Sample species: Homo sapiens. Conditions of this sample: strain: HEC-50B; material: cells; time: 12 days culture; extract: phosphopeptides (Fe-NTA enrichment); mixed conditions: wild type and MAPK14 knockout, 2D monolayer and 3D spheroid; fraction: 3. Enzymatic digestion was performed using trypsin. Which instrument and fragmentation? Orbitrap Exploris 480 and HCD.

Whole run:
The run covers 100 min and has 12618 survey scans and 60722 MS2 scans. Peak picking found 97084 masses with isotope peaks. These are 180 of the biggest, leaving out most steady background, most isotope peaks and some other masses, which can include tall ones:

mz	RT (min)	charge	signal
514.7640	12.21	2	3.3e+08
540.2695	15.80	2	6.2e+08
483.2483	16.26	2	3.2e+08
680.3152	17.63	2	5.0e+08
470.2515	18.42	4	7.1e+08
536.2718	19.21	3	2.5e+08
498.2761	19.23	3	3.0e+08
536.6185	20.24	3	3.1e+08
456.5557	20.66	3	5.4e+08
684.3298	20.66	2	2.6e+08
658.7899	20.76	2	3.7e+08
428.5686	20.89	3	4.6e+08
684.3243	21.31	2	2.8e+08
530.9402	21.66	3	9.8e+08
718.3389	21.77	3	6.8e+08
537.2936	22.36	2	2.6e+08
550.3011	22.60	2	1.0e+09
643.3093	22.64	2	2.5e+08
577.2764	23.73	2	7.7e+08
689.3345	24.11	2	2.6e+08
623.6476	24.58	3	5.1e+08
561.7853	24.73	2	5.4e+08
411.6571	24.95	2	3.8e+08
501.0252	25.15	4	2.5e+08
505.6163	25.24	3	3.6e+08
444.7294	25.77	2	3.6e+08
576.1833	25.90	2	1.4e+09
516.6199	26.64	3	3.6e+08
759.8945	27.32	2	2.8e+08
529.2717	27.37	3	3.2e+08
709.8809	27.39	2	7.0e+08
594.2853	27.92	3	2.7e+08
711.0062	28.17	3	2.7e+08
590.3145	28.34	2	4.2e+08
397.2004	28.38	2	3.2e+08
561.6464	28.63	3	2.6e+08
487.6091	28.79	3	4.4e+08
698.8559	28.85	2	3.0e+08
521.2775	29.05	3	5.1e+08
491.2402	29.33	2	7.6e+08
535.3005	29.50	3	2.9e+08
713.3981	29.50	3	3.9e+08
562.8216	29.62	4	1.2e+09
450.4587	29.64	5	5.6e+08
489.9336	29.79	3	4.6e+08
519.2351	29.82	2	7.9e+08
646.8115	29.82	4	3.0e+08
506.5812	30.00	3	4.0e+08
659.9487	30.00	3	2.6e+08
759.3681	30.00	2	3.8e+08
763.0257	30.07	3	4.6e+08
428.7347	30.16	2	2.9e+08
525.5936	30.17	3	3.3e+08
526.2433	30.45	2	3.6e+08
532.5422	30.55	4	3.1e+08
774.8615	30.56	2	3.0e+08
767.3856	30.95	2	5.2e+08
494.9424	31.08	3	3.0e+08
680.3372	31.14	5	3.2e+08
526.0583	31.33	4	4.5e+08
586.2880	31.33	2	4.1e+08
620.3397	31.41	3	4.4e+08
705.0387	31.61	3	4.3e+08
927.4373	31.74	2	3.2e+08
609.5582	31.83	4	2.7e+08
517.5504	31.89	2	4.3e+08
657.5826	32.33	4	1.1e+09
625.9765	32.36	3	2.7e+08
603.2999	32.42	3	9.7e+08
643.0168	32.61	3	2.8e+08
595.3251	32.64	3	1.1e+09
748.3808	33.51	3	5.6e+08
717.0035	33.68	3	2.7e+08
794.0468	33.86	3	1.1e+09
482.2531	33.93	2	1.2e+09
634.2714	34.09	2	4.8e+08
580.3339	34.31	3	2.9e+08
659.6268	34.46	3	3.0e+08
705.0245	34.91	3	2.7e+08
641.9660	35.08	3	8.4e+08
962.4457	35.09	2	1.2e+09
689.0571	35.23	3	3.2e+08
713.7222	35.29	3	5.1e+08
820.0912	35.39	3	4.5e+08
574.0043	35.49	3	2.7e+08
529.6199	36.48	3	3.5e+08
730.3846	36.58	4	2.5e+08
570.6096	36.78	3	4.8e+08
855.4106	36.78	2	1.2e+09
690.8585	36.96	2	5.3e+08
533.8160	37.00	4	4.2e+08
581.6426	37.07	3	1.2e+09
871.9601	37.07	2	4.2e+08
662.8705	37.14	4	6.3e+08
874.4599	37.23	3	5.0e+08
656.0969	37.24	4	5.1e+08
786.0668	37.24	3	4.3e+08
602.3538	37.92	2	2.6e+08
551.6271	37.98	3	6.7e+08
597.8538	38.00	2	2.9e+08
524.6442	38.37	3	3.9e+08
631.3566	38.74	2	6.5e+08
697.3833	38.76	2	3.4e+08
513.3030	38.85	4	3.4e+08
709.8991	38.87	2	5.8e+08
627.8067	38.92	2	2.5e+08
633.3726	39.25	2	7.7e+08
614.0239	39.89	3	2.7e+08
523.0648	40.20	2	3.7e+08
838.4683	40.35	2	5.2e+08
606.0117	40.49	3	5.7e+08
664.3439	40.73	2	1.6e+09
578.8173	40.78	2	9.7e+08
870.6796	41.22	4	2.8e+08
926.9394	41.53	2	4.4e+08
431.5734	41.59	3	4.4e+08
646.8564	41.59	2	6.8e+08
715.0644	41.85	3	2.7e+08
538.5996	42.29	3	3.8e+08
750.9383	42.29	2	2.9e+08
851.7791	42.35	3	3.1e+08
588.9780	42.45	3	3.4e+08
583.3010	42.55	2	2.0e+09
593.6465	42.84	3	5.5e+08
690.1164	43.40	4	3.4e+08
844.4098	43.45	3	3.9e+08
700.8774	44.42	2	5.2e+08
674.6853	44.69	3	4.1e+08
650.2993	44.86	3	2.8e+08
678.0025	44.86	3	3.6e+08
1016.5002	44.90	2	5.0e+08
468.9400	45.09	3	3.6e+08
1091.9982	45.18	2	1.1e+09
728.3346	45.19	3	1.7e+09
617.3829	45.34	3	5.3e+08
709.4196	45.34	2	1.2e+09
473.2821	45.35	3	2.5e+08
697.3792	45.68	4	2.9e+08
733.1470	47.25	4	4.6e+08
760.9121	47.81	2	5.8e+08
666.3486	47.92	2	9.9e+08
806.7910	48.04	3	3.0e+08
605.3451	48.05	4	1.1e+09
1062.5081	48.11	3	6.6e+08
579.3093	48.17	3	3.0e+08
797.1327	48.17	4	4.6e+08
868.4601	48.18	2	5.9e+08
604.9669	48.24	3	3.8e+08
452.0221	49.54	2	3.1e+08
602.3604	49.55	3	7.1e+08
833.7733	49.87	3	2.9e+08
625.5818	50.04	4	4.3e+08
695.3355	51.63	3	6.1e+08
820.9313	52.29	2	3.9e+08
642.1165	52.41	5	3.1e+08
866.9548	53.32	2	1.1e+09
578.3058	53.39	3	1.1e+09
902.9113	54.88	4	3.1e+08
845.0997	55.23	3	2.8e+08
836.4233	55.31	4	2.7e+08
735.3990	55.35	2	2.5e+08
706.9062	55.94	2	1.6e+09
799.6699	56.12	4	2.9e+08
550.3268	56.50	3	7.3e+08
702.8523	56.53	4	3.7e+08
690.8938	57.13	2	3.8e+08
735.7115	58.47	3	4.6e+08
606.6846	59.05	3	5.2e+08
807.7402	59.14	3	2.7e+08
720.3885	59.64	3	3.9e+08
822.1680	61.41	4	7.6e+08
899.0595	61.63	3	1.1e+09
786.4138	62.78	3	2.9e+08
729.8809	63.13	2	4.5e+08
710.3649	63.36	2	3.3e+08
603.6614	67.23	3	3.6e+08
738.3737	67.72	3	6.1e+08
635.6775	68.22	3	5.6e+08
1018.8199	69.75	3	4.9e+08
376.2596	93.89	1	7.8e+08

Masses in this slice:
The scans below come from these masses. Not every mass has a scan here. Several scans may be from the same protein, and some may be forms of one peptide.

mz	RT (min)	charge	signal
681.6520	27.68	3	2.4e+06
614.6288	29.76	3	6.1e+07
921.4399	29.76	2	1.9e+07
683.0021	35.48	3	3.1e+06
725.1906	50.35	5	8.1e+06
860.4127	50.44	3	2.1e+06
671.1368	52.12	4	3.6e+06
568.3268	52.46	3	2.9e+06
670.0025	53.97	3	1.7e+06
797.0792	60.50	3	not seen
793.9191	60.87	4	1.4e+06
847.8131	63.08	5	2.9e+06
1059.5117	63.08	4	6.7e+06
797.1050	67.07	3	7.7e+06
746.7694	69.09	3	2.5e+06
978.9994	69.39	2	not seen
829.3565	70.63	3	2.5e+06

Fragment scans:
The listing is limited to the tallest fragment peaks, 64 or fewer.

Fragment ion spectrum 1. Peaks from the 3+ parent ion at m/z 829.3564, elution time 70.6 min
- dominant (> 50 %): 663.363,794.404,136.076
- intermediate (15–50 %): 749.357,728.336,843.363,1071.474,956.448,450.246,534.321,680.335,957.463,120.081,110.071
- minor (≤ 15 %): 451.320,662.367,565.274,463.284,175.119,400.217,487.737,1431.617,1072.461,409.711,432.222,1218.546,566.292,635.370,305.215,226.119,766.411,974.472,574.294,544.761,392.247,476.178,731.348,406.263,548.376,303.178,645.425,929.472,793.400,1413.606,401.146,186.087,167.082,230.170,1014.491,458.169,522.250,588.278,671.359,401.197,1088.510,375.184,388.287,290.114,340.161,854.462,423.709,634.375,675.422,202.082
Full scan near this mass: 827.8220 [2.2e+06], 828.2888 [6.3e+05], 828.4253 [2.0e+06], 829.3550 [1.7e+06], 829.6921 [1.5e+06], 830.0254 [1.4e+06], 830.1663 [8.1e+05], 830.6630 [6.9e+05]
Assignments: y1 at 175.119, y2 at 303.178, y3 at 450.246, y4 at 565.274, y5 at 728.336, y6 at 843.363, y7 at 956.448, y8 at 1071.474, y9 at 1218.546, b1 at 392.247, b2 at 463.284, b3 at 534.321, b4 at 663.363, b5 at 794.404, b6 at 957.463, b7 at 1014.491, y12-H3PO4 at 1431.617, a4 at 635.370, a5 at 766.411, a6 at 929.472, imm(F) at 120.081, imm(Y) at 136.076, intact tag at 305.215
Likeliest peptide: [TMTpro]-SAAEMYGSS[Phospho]FDLDYDFQR
Est. probability: 55%
Next best: [TMTpro]-SAAEMYGS[Phospho]SFDLDYDFQR (confidence 45%)
Localization is not certain.
Source protein: a variant or close relative of Heterogeneous nuclear ribonucleoproteins C1/C2 (HNRNPC, P07910)

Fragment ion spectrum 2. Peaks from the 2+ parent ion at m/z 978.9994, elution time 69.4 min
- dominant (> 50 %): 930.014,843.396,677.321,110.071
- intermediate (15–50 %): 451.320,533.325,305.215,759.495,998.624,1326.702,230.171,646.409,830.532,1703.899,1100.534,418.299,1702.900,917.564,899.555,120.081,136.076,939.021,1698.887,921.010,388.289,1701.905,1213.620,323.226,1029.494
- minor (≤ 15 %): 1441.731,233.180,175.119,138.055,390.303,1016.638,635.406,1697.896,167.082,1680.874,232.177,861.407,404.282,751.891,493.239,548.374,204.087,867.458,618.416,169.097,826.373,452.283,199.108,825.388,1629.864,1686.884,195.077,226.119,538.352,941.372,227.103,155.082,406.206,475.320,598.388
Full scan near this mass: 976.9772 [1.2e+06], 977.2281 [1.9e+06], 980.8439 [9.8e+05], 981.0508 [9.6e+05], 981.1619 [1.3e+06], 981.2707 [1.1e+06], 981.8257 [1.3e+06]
Assignments: y1 at 175.119, y4 at 406.206, y5 at 493.239, y7 at 677.321, y9 at 941.372, b1 at 418.299, b2 at 533.325, b3 at 646.409, b4 at 759.495, b5 at 830.532, b6 at 917.564, b7 at 1016.638, y9-H3PO4 at 843.396, y11-H3PO4 at 1029.494, y12-H3PO4 at 1100.534, y13-H3PO4 at 1213.620, y14-H3PO4 at 1326.702, y15-H3PO4 at 1441.731, b6-H2O at 899.555, b7-H2O at 998.624, a1 at 390.303, a3 at 618.416, precursor-H3PO4 2+ at 930.014, intact tag at 305.215
Likeliest peptide: [TMTpro]-LDLLASVPS[Phospho]PSSSGSR
Est. probability: 98%
Source protein: Stromal membrane-associated protein 2 (SMAP2, Q8WU79)

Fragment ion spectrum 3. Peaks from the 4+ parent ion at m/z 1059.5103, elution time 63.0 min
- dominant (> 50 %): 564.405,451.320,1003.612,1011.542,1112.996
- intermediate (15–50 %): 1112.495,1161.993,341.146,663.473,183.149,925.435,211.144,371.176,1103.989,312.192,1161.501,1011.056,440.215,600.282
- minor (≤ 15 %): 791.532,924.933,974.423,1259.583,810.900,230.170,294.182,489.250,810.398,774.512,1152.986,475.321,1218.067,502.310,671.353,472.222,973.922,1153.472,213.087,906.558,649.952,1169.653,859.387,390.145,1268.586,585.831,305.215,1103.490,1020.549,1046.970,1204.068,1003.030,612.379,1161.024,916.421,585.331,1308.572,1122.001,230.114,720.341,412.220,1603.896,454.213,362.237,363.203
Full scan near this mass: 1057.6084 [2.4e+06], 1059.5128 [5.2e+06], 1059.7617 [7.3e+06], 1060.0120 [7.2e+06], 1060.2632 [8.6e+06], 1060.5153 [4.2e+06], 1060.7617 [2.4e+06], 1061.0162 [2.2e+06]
Assignments: y1 at 451.320, y2 at 564.405, y3 at 663.473, y4 at 791.532, y5 at 906.558, y6 at 1003.612, y6 2+ at 502.310, b1 at 362.237, b2 at 475.321, b3 at 612.379, b10 2+ at 720.341, b12 2+ at 859.387, b14 2+ at 973.922, y4-NH3 at 774.512, b8-H3PO4 at 1169.653, b8-H3PO4 2+ at 585.331, b10-H3PO4 2+ at 671.353, b12-H3PO4 2+ at 810.398, b14-H3PO4 2+ at 924.933, b17-H3PO4 2+ at 1112.495, b18-H3PO4 2+ at 1161.024, b20-NH3 2+ at 1308.572, internal PI-CO at 183.149, internal PI at 211.144, internal PD at 213.087, internal TQ at 230.114, internal PIT-H2O at 294.182, internal PIT at 312.192, internal QPD at 341.146, internal PLC[Carbamidomethyl] at 371.176, internal C[Carbamidomethyl]TQ at 390.145, internal PDQV at 440.215, internal TPLC[Carbamidomethyl] at 472.222, internal PLC[Carbamidomethyl]TQ at 600.282, intact tag at 305.215, b8-H3PO4 2+ isotope at 585.831, b12-H3PO4 2+ isotope at 810.900, b14-H3PO4 2+ isotope at 925.435, b14 2+ isotope at 974.423, b17-H3PO4 2+ isotope at 1112.996
Likeliest peptide: [TMTpro]-GIHNFRAS[Phospho]GDYDNDC[Carbamidomethyl]TNPITPLC[Carbamidomethyl]TQPDQVIK[TMTpro]
Est. probability: 99%
Source protein: WD repeat-containing protein 48 (WDR48, Q8TAF3)

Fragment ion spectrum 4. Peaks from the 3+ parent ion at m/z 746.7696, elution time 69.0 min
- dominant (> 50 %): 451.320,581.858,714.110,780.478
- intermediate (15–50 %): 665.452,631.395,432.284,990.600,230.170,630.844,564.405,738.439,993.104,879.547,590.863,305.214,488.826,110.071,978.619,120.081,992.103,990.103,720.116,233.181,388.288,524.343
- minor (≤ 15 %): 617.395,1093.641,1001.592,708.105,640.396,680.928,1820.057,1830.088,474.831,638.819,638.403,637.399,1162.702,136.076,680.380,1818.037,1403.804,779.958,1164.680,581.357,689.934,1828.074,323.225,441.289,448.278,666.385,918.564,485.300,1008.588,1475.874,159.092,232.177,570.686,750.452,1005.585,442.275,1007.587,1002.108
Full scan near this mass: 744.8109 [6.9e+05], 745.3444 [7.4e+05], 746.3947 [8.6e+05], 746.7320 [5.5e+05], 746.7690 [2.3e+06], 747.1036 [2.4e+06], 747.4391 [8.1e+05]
Assignments: y1 at 451.320, y2 at 564.405, y3 at 665.452, y4 at 780.478, y5 at 879.547, y6 at 978.619, y7 at 1093.641, y8 at 1164.680, b6 2+ at 630.844, b7 2+ at 680.380, y11-H3PO4 at 1403.804, b3-H3PO4 2+ at 432.284, b4-H3PO4 2+ at 488.826, b5-H3PO4 2+ at 524.343, b6-H3PO4 at 1162.702, b6-H3PO4 2+ at 581.858, b7-H3PO4 2+ at 631.395, b8-H3PO4 2+ at 680.928, b9-H3PO4 at 1475.874, b9-H3PO4 2+ at 738.439, precursor-H3PO4 3+ at 714.110, intact tag at 305.214
Likeliest peptide: [TMTpro]-K[TMTpro]GS[Phospho]LADVVDTLK[TMTpro]
Est. probability: 99%
Source protein: Transcription factor SOX-6 (SOX6, P35712) (or a close relative)

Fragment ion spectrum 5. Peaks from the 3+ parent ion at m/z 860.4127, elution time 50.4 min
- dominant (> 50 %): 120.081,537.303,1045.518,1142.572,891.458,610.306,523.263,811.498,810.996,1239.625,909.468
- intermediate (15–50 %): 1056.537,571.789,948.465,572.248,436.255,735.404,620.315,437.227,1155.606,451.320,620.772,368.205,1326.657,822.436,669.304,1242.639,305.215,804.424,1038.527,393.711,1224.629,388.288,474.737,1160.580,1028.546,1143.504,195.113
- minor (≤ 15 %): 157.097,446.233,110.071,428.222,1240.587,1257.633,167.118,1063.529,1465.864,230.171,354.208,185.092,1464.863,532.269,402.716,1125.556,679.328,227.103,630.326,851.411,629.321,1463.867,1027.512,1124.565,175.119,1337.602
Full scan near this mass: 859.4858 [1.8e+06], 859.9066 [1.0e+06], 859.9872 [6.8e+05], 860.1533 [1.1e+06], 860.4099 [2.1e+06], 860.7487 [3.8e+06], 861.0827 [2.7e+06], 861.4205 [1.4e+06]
Assignments: y1 at 175.119, y5 at 610.306, y10 at 1143.504, y10 2+ at 572.248, y11 2+ at 620.772, y12 at 1337.602, y12 2+ at 669.304, b1 at 436.255, b2 at 537.303, b4 at 735.404, b5 at 822.436, b6 at 909.468, b7 at 1056.537, b8 at 1155.606, b9 at 1242.639, y6-H3PO4 at 679.328, y8-H3PO4 at 851.411, y9-H3PO4 at 948.465, y9-H3PO4 2+ at 474.737, y10-H3PO4 at 1045.518, y10-H3PO4 2+ at 523.263, y11-H3PO4 at 1142.572, y11-H3PO4 2+ at 571.789, y12-H3PO4 at 1239.625, y12-H3PO4 2+ at 620.315, y13-H3PO4 at 1326.657, b5-H2O at 804.424, b6-H2O at 891.458, b7-H2O at 1038.527, b9-H2O at 1224.629, a7 at 1028.546, internal SP-CO at 157.097, internal PP-CO at 167.118, internal SP at 185.092, internal PP at 195.113, imm(H) at 110.071, imm(F) at 120.081, intact tag at 305.215
Likeliest peptide: [TMTpro]-MTPTSSFVSPPPPTAS[Phospho]PHSNR
Est. probability: 98%
Source protein: Interferon regulatory factor 2-binding protein 2 (IRF2BP2, Q7Z5L9)

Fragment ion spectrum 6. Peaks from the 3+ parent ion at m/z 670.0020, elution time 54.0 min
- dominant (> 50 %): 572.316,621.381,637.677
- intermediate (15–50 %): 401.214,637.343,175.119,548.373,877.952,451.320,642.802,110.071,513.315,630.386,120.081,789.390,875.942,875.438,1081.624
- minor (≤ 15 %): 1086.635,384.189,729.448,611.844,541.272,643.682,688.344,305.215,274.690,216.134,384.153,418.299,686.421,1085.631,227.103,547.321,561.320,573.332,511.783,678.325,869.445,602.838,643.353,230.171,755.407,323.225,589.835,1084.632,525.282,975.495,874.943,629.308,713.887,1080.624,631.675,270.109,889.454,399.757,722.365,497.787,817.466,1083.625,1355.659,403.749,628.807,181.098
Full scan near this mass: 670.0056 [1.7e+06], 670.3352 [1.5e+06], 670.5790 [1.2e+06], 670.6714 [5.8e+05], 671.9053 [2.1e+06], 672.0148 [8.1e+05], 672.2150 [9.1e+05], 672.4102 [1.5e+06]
Assignments: y1 at 175.119, y3 at 401.214, b6 2+ at 511.783, b7 2+ at 561.320, b8 2+ at 611.844, b10 2+ at 713.887, y3-NH3 at 384.189, y5-H3PO4 at 541.272, y6-H3PO4 at 688.344, y7-H3PO4 at 789.390, y9-H3PO4 at 975.495, b2-NH3 at 573.332, b3-NH3 at 686.421, b8-H2O 2+ at 602.838, b11-H3PO4 2+ at 755.407, precursor-H3PO4 3+ at 637.343, imm(F) at 120.081, intact tag at 305.215, precursor-H3PO4 3+ isotope at 637.677
Likeliest peptide: [TMTpro]-REIMTSVTFGT[Phospho]PER
Est. probability: 99%
Source protein: Transcription factor SOX-6 (SOX6, P35712)

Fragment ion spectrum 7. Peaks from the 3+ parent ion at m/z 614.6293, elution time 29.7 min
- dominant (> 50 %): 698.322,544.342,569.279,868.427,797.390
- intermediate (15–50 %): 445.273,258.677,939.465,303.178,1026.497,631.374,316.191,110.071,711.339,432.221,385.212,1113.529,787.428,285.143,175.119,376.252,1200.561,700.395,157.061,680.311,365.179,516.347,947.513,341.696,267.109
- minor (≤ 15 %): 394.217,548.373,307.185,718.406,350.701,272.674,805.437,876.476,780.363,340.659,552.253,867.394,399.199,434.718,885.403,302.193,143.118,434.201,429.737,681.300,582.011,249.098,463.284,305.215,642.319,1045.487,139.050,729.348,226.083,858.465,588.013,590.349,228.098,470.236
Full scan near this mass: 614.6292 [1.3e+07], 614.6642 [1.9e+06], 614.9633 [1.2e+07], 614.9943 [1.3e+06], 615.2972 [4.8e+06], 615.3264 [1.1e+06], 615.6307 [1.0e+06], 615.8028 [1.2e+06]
Assignments: y1 at 175.119, y2 at 303.178, y3 at 432.221, y4 at 569.279, y4 2+ at 285.143, y5 at 698.322, y6 at 797.390, y6 2+ at 399.199, y7 at 868.427, y7 2+ at 434.718, y8 at 939.465, y8 2+ at 470.236, y9 at 1026.497, y10 at 1113.529, y11 at 1200.561, b1 at 376.252, b3 at 642.319, b4 at 729.348, b8 at 1045.487, y4-NH3 at 552.253, y5-H2O at 680.311, y5-NH3 at 681.300, y5-H2O 2+ at 340.659, y6-NH3 at 780.363, b2-H3PO4 at 445.273, b3-H3PO4 at 544.342, b4-H3PO4 at 631.374, b4-H2O at 711.339, b5-H3PO4 at 718.406, b6-H3PO4 at 805.437, b6-H2O at 885.403, b7-H3PO4 at 876.476, b8-H3PO4 at 947.513, internal EH-H2O at 249.098, internal EH at 267.109, imm(H) at 110.071, intact tag at 305.215
Likeliest peptide: [TMTpro]-AS[Phospho]VSSSAAVEHEQR
Est. probability: 99%
Source protein: Interferon regulatory factor 2-binding protein 2 (IRF2BP2, Q7Z5L9)

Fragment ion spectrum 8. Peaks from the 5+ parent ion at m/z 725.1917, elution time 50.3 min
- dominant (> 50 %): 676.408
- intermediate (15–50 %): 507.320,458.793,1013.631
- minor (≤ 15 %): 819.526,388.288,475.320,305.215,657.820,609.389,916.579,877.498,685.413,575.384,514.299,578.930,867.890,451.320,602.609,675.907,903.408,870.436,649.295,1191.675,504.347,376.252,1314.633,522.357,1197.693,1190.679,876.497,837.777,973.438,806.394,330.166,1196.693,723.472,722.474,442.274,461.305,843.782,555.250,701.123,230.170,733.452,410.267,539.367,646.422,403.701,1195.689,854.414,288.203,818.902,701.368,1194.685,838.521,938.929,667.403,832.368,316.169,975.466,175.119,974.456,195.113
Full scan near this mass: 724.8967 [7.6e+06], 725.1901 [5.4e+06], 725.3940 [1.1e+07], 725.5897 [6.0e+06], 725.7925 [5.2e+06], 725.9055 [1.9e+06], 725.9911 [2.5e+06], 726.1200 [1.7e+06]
Assignments: y1 at 451.320, y2 at 522.357, y3 at 609.389, y4 at 722.474, y5 at 819.526, y5 2+ at 410.267, y6 at 916.579, y6 2+ at 458.793, y7 at 1013.631, y7 2+ at 507.320, y8 2+ at 723.472, b1 at 442.274, b3 2+ at 330.166, b4 at 806.394, b4 2+ at 403.701, b12 2+ at 832.368, b12 3+ at 555.250, b13 2+ at 867.890, b13 3+ at 578.930, b14 2+ at 903.408, b14 3+ at 602.609, b15 2+ at 938.929, b20 3+ at 870.436, y2-H2O at 504.347, b9-H3PO4 at 1314.633, b9-H3PO4 2+ at 657.820, b13-H3PO4 2+ at 818.902, b14-H3PO4 2+ at 854.414, b16-H2O 2+ at 973.438, internal PP at 195.113, internal AAK[TMTpro] at 575.384, internal AAAK[TMTpro] at 646.422, intact tag at 305.215
Likeliest peptide: [TMTpro]-HGC[Carbamidomethyl]FPEGRS[Phospho]PPGAAASAAAK[TMTpro]PPPLSAK[TMTpro]
Est. probability: 99%
Source protein: Interferon regulatory factor 2-binding protein 2 (IRF2BP2, Q7Z5L9)

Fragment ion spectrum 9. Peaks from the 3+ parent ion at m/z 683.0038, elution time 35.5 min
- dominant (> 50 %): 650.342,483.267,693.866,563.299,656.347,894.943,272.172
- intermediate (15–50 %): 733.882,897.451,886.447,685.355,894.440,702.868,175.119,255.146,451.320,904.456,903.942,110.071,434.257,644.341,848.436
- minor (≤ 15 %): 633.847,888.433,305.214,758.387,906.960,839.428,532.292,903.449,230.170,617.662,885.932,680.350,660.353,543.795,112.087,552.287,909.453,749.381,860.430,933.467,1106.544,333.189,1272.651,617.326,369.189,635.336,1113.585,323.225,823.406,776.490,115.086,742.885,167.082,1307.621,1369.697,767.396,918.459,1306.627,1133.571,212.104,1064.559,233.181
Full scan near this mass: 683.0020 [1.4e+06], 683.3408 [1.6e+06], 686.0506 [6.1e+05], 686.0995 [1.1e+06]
Assignments: y1 at 175.119, y2 at 272.172, y4 at 483.267, b1 at 434.257, b2 at 563.299, b3 at 660.353, b5 at 886.447, b7 at 1113.585, b8 2+ at 635.336, y2-NH3 at 255.146, y3-NH3 at 369.189, y5-H3PO4 at 552.287, y6-H3PO4 at 680.350, y9-H3PO4 2+ at 532.292, y12-H3PO4 2+ at 693.866, y13-H3PO4 2+ at 758.387, b10-H3PO4 2+ at 733.882, b12-H3PO4 2+ at 839.428, precursor-H3PO4 3+ at 650.342, internal PN at 212.104, imm(R-NH3) at 112.087, intact tag at 305.214
Likeliest peptide: [TMTpro]-EEPPELNRQS[Phospho]PNPR
Est. probability: 99%
Source protein: Interferon regulatory factor 2-binding protein 2 (IRF2BP2, Q7Z5L9)

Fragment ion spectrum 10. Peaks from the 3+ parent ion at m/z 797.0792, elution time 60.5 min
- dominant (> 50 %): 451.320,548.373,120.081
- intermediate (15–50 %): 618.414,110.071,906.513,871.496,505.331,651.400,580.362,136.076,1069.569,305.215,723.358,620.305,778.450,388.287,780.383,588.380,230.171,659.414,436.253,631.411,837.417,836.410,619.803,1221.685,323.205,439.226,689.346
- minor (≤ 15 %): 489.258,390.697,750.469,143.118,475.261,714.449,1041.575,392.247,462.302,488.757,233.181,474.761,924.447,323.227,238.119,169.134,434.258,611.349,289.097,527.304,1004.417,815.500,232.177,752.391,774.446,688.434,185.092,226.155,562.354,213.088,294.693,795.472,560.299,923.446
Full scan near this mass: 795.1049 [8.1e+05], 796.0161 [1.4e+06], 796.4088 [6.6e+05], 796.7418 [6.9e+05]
Assignments: y1 at 451.320, y2 at 588.380, y2 2+ at 294.693, y3 at 659.414, y4 at 774.446, y5 at 871.496, y5 2+ at 436.253, b1 at 392.247, b2 at 505.331, b3 at 618.414, b4 at 778.450, b5 at 906.513, b6 at 1069.569, y7-H3PO4 2+ at 527.304, y9-H3PO4 at 1221.685, y9-H3PO4 2+ at 611.349, a6 at 1041.575, internal PD-CO at 185.092, internal PD at 213.088, internal C[Carbamidomethyl]Q at 289.097, imm(H) at 110.071, imm(Y) at 136.076, intact tag at 305.215
Likeliest peptide: [TMTpro]-SILC[Carbamidomethyl]QYPAS[Phospho]LPDAHK[TMTpro] with an M+1 precursor
Est. probability: 99%
Source protein: HAUS augmin-like complex subunit 6 (HAUS6, Q7Z4H7)

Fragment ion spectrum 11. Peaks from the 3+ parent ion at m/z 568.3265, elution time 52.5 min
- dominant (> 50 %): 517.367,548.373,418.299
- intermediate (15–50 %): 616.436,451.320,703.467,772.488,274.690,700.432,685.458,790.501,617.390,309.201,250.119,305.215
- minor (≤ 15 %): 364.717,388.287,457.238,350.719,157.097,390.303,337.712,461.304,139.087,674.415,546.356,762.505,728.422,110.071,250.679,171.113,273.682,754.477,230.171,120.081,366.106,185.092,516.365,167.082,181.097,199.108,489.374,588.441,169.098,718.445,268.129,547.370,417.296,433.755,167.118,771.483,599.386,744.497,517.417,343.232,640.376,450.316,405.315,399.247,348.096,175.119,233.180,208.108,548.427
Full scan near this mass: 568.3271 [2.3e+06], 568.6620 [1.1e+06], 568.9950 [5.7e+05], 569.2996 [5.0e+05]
Assignments: y1 at 451.320, y2 at 548.373, y2 2+ at 274.690, y5 2+ at 457.238, b1 at 418.299, b2 at 517.367, b3 at 616.436, b4 at 703.467, b5 at 790.501, y3-H3PO4 at 617.390, y3-H3PO4 2+ at 309.201, y4-H3PO4 at 718.445, b4-H2O at 685.458, b5-H2O at 772.488, a1 at 390.303, a2 at 489.374, a3 at 588.441, a5 at 762.505, internal SP-CO at 157.097, internal SP-H2O at 167.082, internal PT-CO at 171.113, internal PT-H2O at 181.097, internal SP at 185.092, internal PT at 199.108, internal PTS[Phospho]-H2O at 348.096, internal PTS[Phospho] at 366.106, intact tag at 305.215
Likeliest peptide: [TMTpro]-LVVSSPTS[Phospho]PK[TMTpro]
Est. probability: 99%
Source protein: Pleckstrin homology domain-containing family M member 1 (PLEKHM1, Q9Y4G2)

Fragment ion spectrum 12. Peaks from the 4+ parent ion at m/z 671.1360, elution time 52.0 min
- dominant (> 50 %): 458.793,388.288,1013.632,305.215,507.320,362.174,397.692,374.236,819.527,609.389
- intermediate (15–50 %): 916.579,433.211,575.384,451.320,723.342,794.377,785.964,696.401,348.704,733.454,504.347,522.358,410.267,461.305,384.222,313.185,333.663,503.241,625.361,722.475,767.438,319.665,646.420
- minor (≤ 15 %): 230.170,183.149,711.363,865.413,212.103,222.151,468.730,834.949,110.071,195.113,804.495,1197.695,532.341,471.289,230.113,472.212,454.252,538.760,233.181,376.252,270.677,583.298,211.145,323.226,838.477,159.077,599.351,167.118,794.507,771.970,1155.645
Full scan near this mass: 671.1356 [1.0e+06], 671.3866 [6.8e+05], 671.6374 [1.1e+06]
Compared with scan 8, this peptide measures about 940.41 Da lighter. The peaks in common include that scan's y3, y4, y5, y5 2+, y6, y6 2+, y7 and y7 2+.
Assignments: y1 at 451.320, y2 at 522.358, y3 at 609.389, y4 at 722.475, y5 at 819.527, y5 2+ at 410.267, y6 at 916.579, y6 2+ at 458.793, y7 at 1013.632, y7 2+ at 507.320, y10 2+ at 794.507, b1 at 472.212, b4 at 723.342, b5 at 794.377, b6 at 865.413, b12 2+ at 834.949, y2-H2O at 504.347, b2-H3PO4 at 471.289, b4-H3PO4 at 625.361, b5-H3PO4 at 696.401, b6-H3PO4 at 767.438, b7-H3PO4 at 838.477, b12-H3PO4 2+ at 785.964, internal AS at 159.077, internal PP-CO at 167.118, internal PL-CO at 183.149, internal PP at 195.113, internal PL at 211.145, internal AAS-H2O at 212.103, internal AAS at 230.113, internal AAK[TMTpro] at 575.384, internal AAAK[TMTpro] at 646.420, intact tag at 305.215
Likeliest peptide: [TMTpro]-S[Phospho]PPGAAASAAAK[TMTpro]PPPLSAK[TMTpro]
Est. probability: 99%
Source protein: Interferon regulatory factor 2-binding protein 2 (IRF2BP2, Q7Z5L9)

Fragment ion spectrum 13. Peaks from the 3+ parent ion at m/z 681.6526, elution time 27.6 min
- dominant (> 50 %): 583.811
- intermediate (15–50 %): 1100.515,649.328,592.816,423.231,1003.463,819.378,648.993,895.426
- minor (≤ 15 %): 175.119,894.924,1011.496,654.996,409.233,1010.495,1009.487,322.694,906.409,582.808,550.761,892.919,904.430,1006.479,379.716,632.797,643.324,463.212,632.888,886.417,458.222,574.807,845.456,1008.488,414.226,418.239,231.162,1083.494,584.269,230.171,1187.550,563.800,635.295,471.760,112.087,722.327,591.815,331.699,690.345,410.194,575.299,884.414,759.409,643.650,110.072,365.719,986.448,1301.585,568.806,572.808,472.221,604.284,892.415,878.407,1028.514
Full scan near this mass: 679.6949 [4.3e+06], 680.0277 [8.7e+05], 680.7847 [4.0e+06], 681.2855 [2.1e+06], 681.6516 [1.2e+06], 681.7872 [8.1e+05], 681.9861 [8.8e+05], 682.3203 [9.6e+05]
Assignments: y1 at 175.119, y5 at 635.295, y6 at 722.327, y7 at 819.378, y7 2+ at 410.194, y8 at 906.409, y9 at 1003.463, y10 at 1100.515, y10 2+ at 550.761, y11 at 1187.550, y12 at 1301.585, b1 2+ at 231.162, b5 2+ at 472.221, y9-NH3 at 986.448, y10-NH3 at 1083.494, b3-H3PO4 2+ at 322.694, b4-H3PO4 2+ at 379.716, b5-H3PO4 at 845.456, b5-H3PO4 2+ at 423.231, b5-H2O 2+ at 463.212, b6-H3PO4 2+ at 471.760, b8-H3PO4 2+ at 563.800, precursor-H3PO4 3+ at 648.993, imm(R-NH3) at 112.087, precursor-H3PO4 3+ isotope at 649.328
Likeliest peptide: [TMTpro]-RNS[Phospho]NSPPSPSSMNQR
Est. probability: 90%
Next best: [TMTpro]-RNSNS[Phospho]PPSPSSMNQR (confidence 10%)
Localization is not certain.
Source protein: Interferon regulatory factor 2-binding protein 2 (IRF2BP2, Q7Z5L9)

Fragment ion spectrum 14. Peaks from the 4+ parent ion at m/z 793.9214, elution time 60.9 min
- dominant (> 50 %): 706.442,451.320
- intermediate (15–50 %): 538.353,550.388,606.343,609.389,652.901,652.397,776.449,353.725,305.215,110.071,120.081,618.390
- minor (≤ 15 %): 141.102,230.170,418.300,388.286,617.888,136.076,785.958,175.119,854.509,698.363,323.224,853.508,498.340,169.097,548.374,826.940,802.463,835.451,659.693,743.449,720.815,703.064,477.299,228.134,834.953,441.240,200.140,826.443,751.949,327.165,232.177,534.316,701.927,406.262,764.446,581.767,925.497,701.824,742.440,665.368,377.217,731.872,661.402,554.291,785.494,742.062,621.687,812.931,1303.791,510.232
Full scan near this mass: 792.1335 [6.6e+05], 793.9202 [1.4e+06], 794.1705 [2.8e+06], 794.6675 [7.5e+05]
Assignments: y1 at 451.320, y2 at 538.353, y3 at 609.389, y4 at 706.442, y4 2+ at 353.725, y5 at 853.508, b1 at 406.262, b2 at 477.299, b3 at 606.343, b5 at 802.463, b6 2+ at 617.888, b7-H3PO4 at 1303.791, b7-H3PO4 2+ at 652.397, b10-H3PO4 2+ at 834.953, internal PA-CO at 141.102, internal PA at 169.097, internal NL-CO at 200.140, internal NL at 228.134, internal PTQ at 327.165, internal PTQNL at 554.291, imm(F) at 120.081, intact tag at 305.215, b6 2+ isotope at 618.390, b7-H3PO4 2+ isotope at 652.901, b10-H3PO4 2+ isotope at 835.451, y5 isotope at 854.509
Likeliest peptide: [TMTpro]-TAEPVK[TMTpro]S[Phospho]PTS[Phospho]PTQNLFPASK[TMTpro]
Est. probability: 80%
Next best: [TMTpro]-TAEPVK[TMTpro]S[Phospho]PT[Phospho]SPTQNLFPASK[TMTpro] (confidence 10%)
Localization is not certain.
Source protein: Transcription factor SOX-6 (SOX6, P35712)

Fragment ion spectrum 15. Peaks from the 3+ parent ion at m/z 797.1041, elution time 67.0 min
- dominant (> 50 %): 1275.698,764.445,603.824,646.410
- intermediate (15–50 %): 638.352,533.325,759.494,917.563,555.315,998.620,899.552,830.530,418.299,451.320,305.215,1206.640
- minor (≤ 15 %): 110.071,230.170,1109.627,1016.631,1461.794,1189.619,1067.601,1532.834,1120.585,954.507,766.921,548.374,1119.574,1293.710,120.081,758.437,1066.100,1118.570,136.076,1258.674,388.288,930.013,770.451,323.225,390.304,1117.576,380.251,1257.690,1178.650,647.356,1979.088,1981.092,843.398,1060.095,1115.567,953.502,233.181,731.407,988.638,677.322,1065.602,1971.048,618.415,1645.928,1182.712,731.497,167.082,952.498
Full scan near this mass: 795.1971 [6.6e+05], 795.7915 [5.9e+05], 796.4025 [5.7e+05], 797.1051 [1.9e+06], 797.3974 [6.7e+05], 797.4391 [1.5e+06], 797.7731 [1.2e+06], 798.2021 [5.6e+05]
Relative to scan 2, the neutral mass is about 432.31 Da heavier. Shared peaks include that scan's b1, b2, b3, b4, b5, b6 and b7. Moved by the same mass: scan 2's y7 to 1109.627 (y8 here).
Assignments: y1 at 451.320, y8 at 1109.627, y8 2+ at 555.315, b1 at 418.299, b2 at 533.325, b3 at 646.410, b4 at 759.494, b5 at 830.530, b6 at 917.563, b7 at 1016.631, y9-H3PO4 at 1178.650, y10-H3PO4 at 1275.698, y10-H3PO4 2+ at 638.352, y12-H3PO4 at 1461.794, y12-H3PO4 2+ at 731.407, y13-H3PO4 at 1532.834, y13-H3PO4 2+ at 766.921, y14-H3PO4 at 1645.928, b6-H2O at 899.552, b7-H2O at 998.620, b9-H3PO4 at 1182.712, a1 at 390.304, a3 at 618.415, a4 at 731.497, a7 at 988.638, precursor-H3PO4 3+ at 764.445, intact tag at 305.215
Likeliest peptide: [TMTpro]-LDLLASVPS[Phospho]PSSSGSRK[TMTpro]
Est. probability: 99%
Source protein: Stromal membrane-associated protein 2 (SMAP2, Q8WU79)

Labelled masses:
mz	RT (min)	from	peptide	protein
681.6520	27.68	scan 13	[TMTpro]-RNS[Phospho]NSPPSPSSMNQR (site uncertain)	IRF2BP2
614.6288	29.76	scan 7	[TMTpro]-AS[Phospho]VSSSAAVEHEQR	IRF2BP2
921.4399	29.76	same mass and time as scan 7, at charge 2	[TMTpro]-AS[Phospho]VSSSAAVEHEQR	IRF2BP2
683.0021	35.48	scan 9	[TMTpro]-EEPPELNRQS[Phospho]PNPR	IRF2BP2
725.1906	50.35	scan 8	[TMTpro]-HGC[Carbamidomethyl]FPEGRS[Phospho]PPGAAASAAAK[TMTpro]PPPLSAK[TMTpro]	IRF2BP2
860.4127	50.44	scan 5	[TMTpro]-MTPTSSFVSPPPPTAS[Phospho]PHSNR	IRF2BP2
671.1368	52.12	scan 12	[TMTpro]-S[Phospho]PPGAAASAAAK[TMTpro]PPPLSAK[TMTpro]	IRF2BP2
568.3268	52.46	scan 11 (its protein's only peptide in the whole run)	[TMTpro]-LVVSSPTS[Phospho]PK[TMTpro]	PLEKHM1 (rests on one peptide)
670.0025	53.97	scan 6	[TMTpro]-REIMTSVTFGT[Phospho]PER	SOX6
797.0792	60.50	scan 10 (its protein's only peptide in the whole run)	[TMTpro]-SILC[Carbamidomethyl]QYPAS[Phospho]LPDAHK[TMTpro] with an M+1 precursor	HAUS6 (rests on one peptide)
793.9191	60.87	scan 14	[TMTpro]-TAEPVK[TMTpro]S[Phospho]PTS[Phospho]PTQNLFPASK[TMTpro] (site uncertain)	SOX6
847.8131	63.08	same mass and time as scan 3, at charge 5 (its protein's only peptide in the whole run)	[TMTpro]-GIHNFRAS[Phospho]GDYDNDC[Carbamidomethyl]TNPITPLC[Carbamidomethyl]TQPDQVIK[TMTpro]	WDR48 (rests on one peptide)
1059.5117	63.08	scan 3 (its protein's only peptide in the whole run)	[TMTpro]-GIHNFRAS[Phospho]GDYDNDC[Carbamidomethyl]TNPITPLC[Carbamidomethyl]TQPDQVIK[TMTpro]	WDR48 (rests on one peptide)
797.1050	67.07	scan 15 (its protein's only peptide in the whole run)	[TMTpro]-LDLLASVPS[Phospho]PSSSGSRK[TMTpro]	SMAP2 (rests on one peptide)
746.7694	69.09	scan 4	[TMTpro]-K[TMTpro]GS[Phospho]LADVVDTLK[TMTpro]	SOX6 (or a close relative)
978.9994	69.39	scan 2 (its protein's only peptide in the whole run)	[TMTpro]-LDLLASVPS[Phospho]PSSSGSR	SMAP2 (rests on one peptide)
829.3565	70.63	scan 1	[TMTpro]-SAAEMYGSS[Phospho]FDLDYDFQR (site uncertain)	a variant or close relative of HNRNPC

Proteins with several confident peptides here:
- Scans 2 and 15: 2 peptides of Stromal membrane-associated protein 2 (SMAP2, Q8WU79). These scans cover residues 211-227 of its 429 residues.
- Scans 4, 6 and 14: 3 peptides of Transcription factor SOX-6 (SOX6, P35712). These scans cover residues 109-122, 124-135 and 433-452 of its 828 residues. 1 of the peptides could also come from a close relative.
- Scans 5, 7, 8, 9, 12 and 13: 6 peptides of Interferon regulatory factor 2-binding protein 2 (IRF2BP2, Q7Z5L9). These scans cover residues 63-89, 166-179, 239-252, 391-411 and 453-467 of its 587 residues.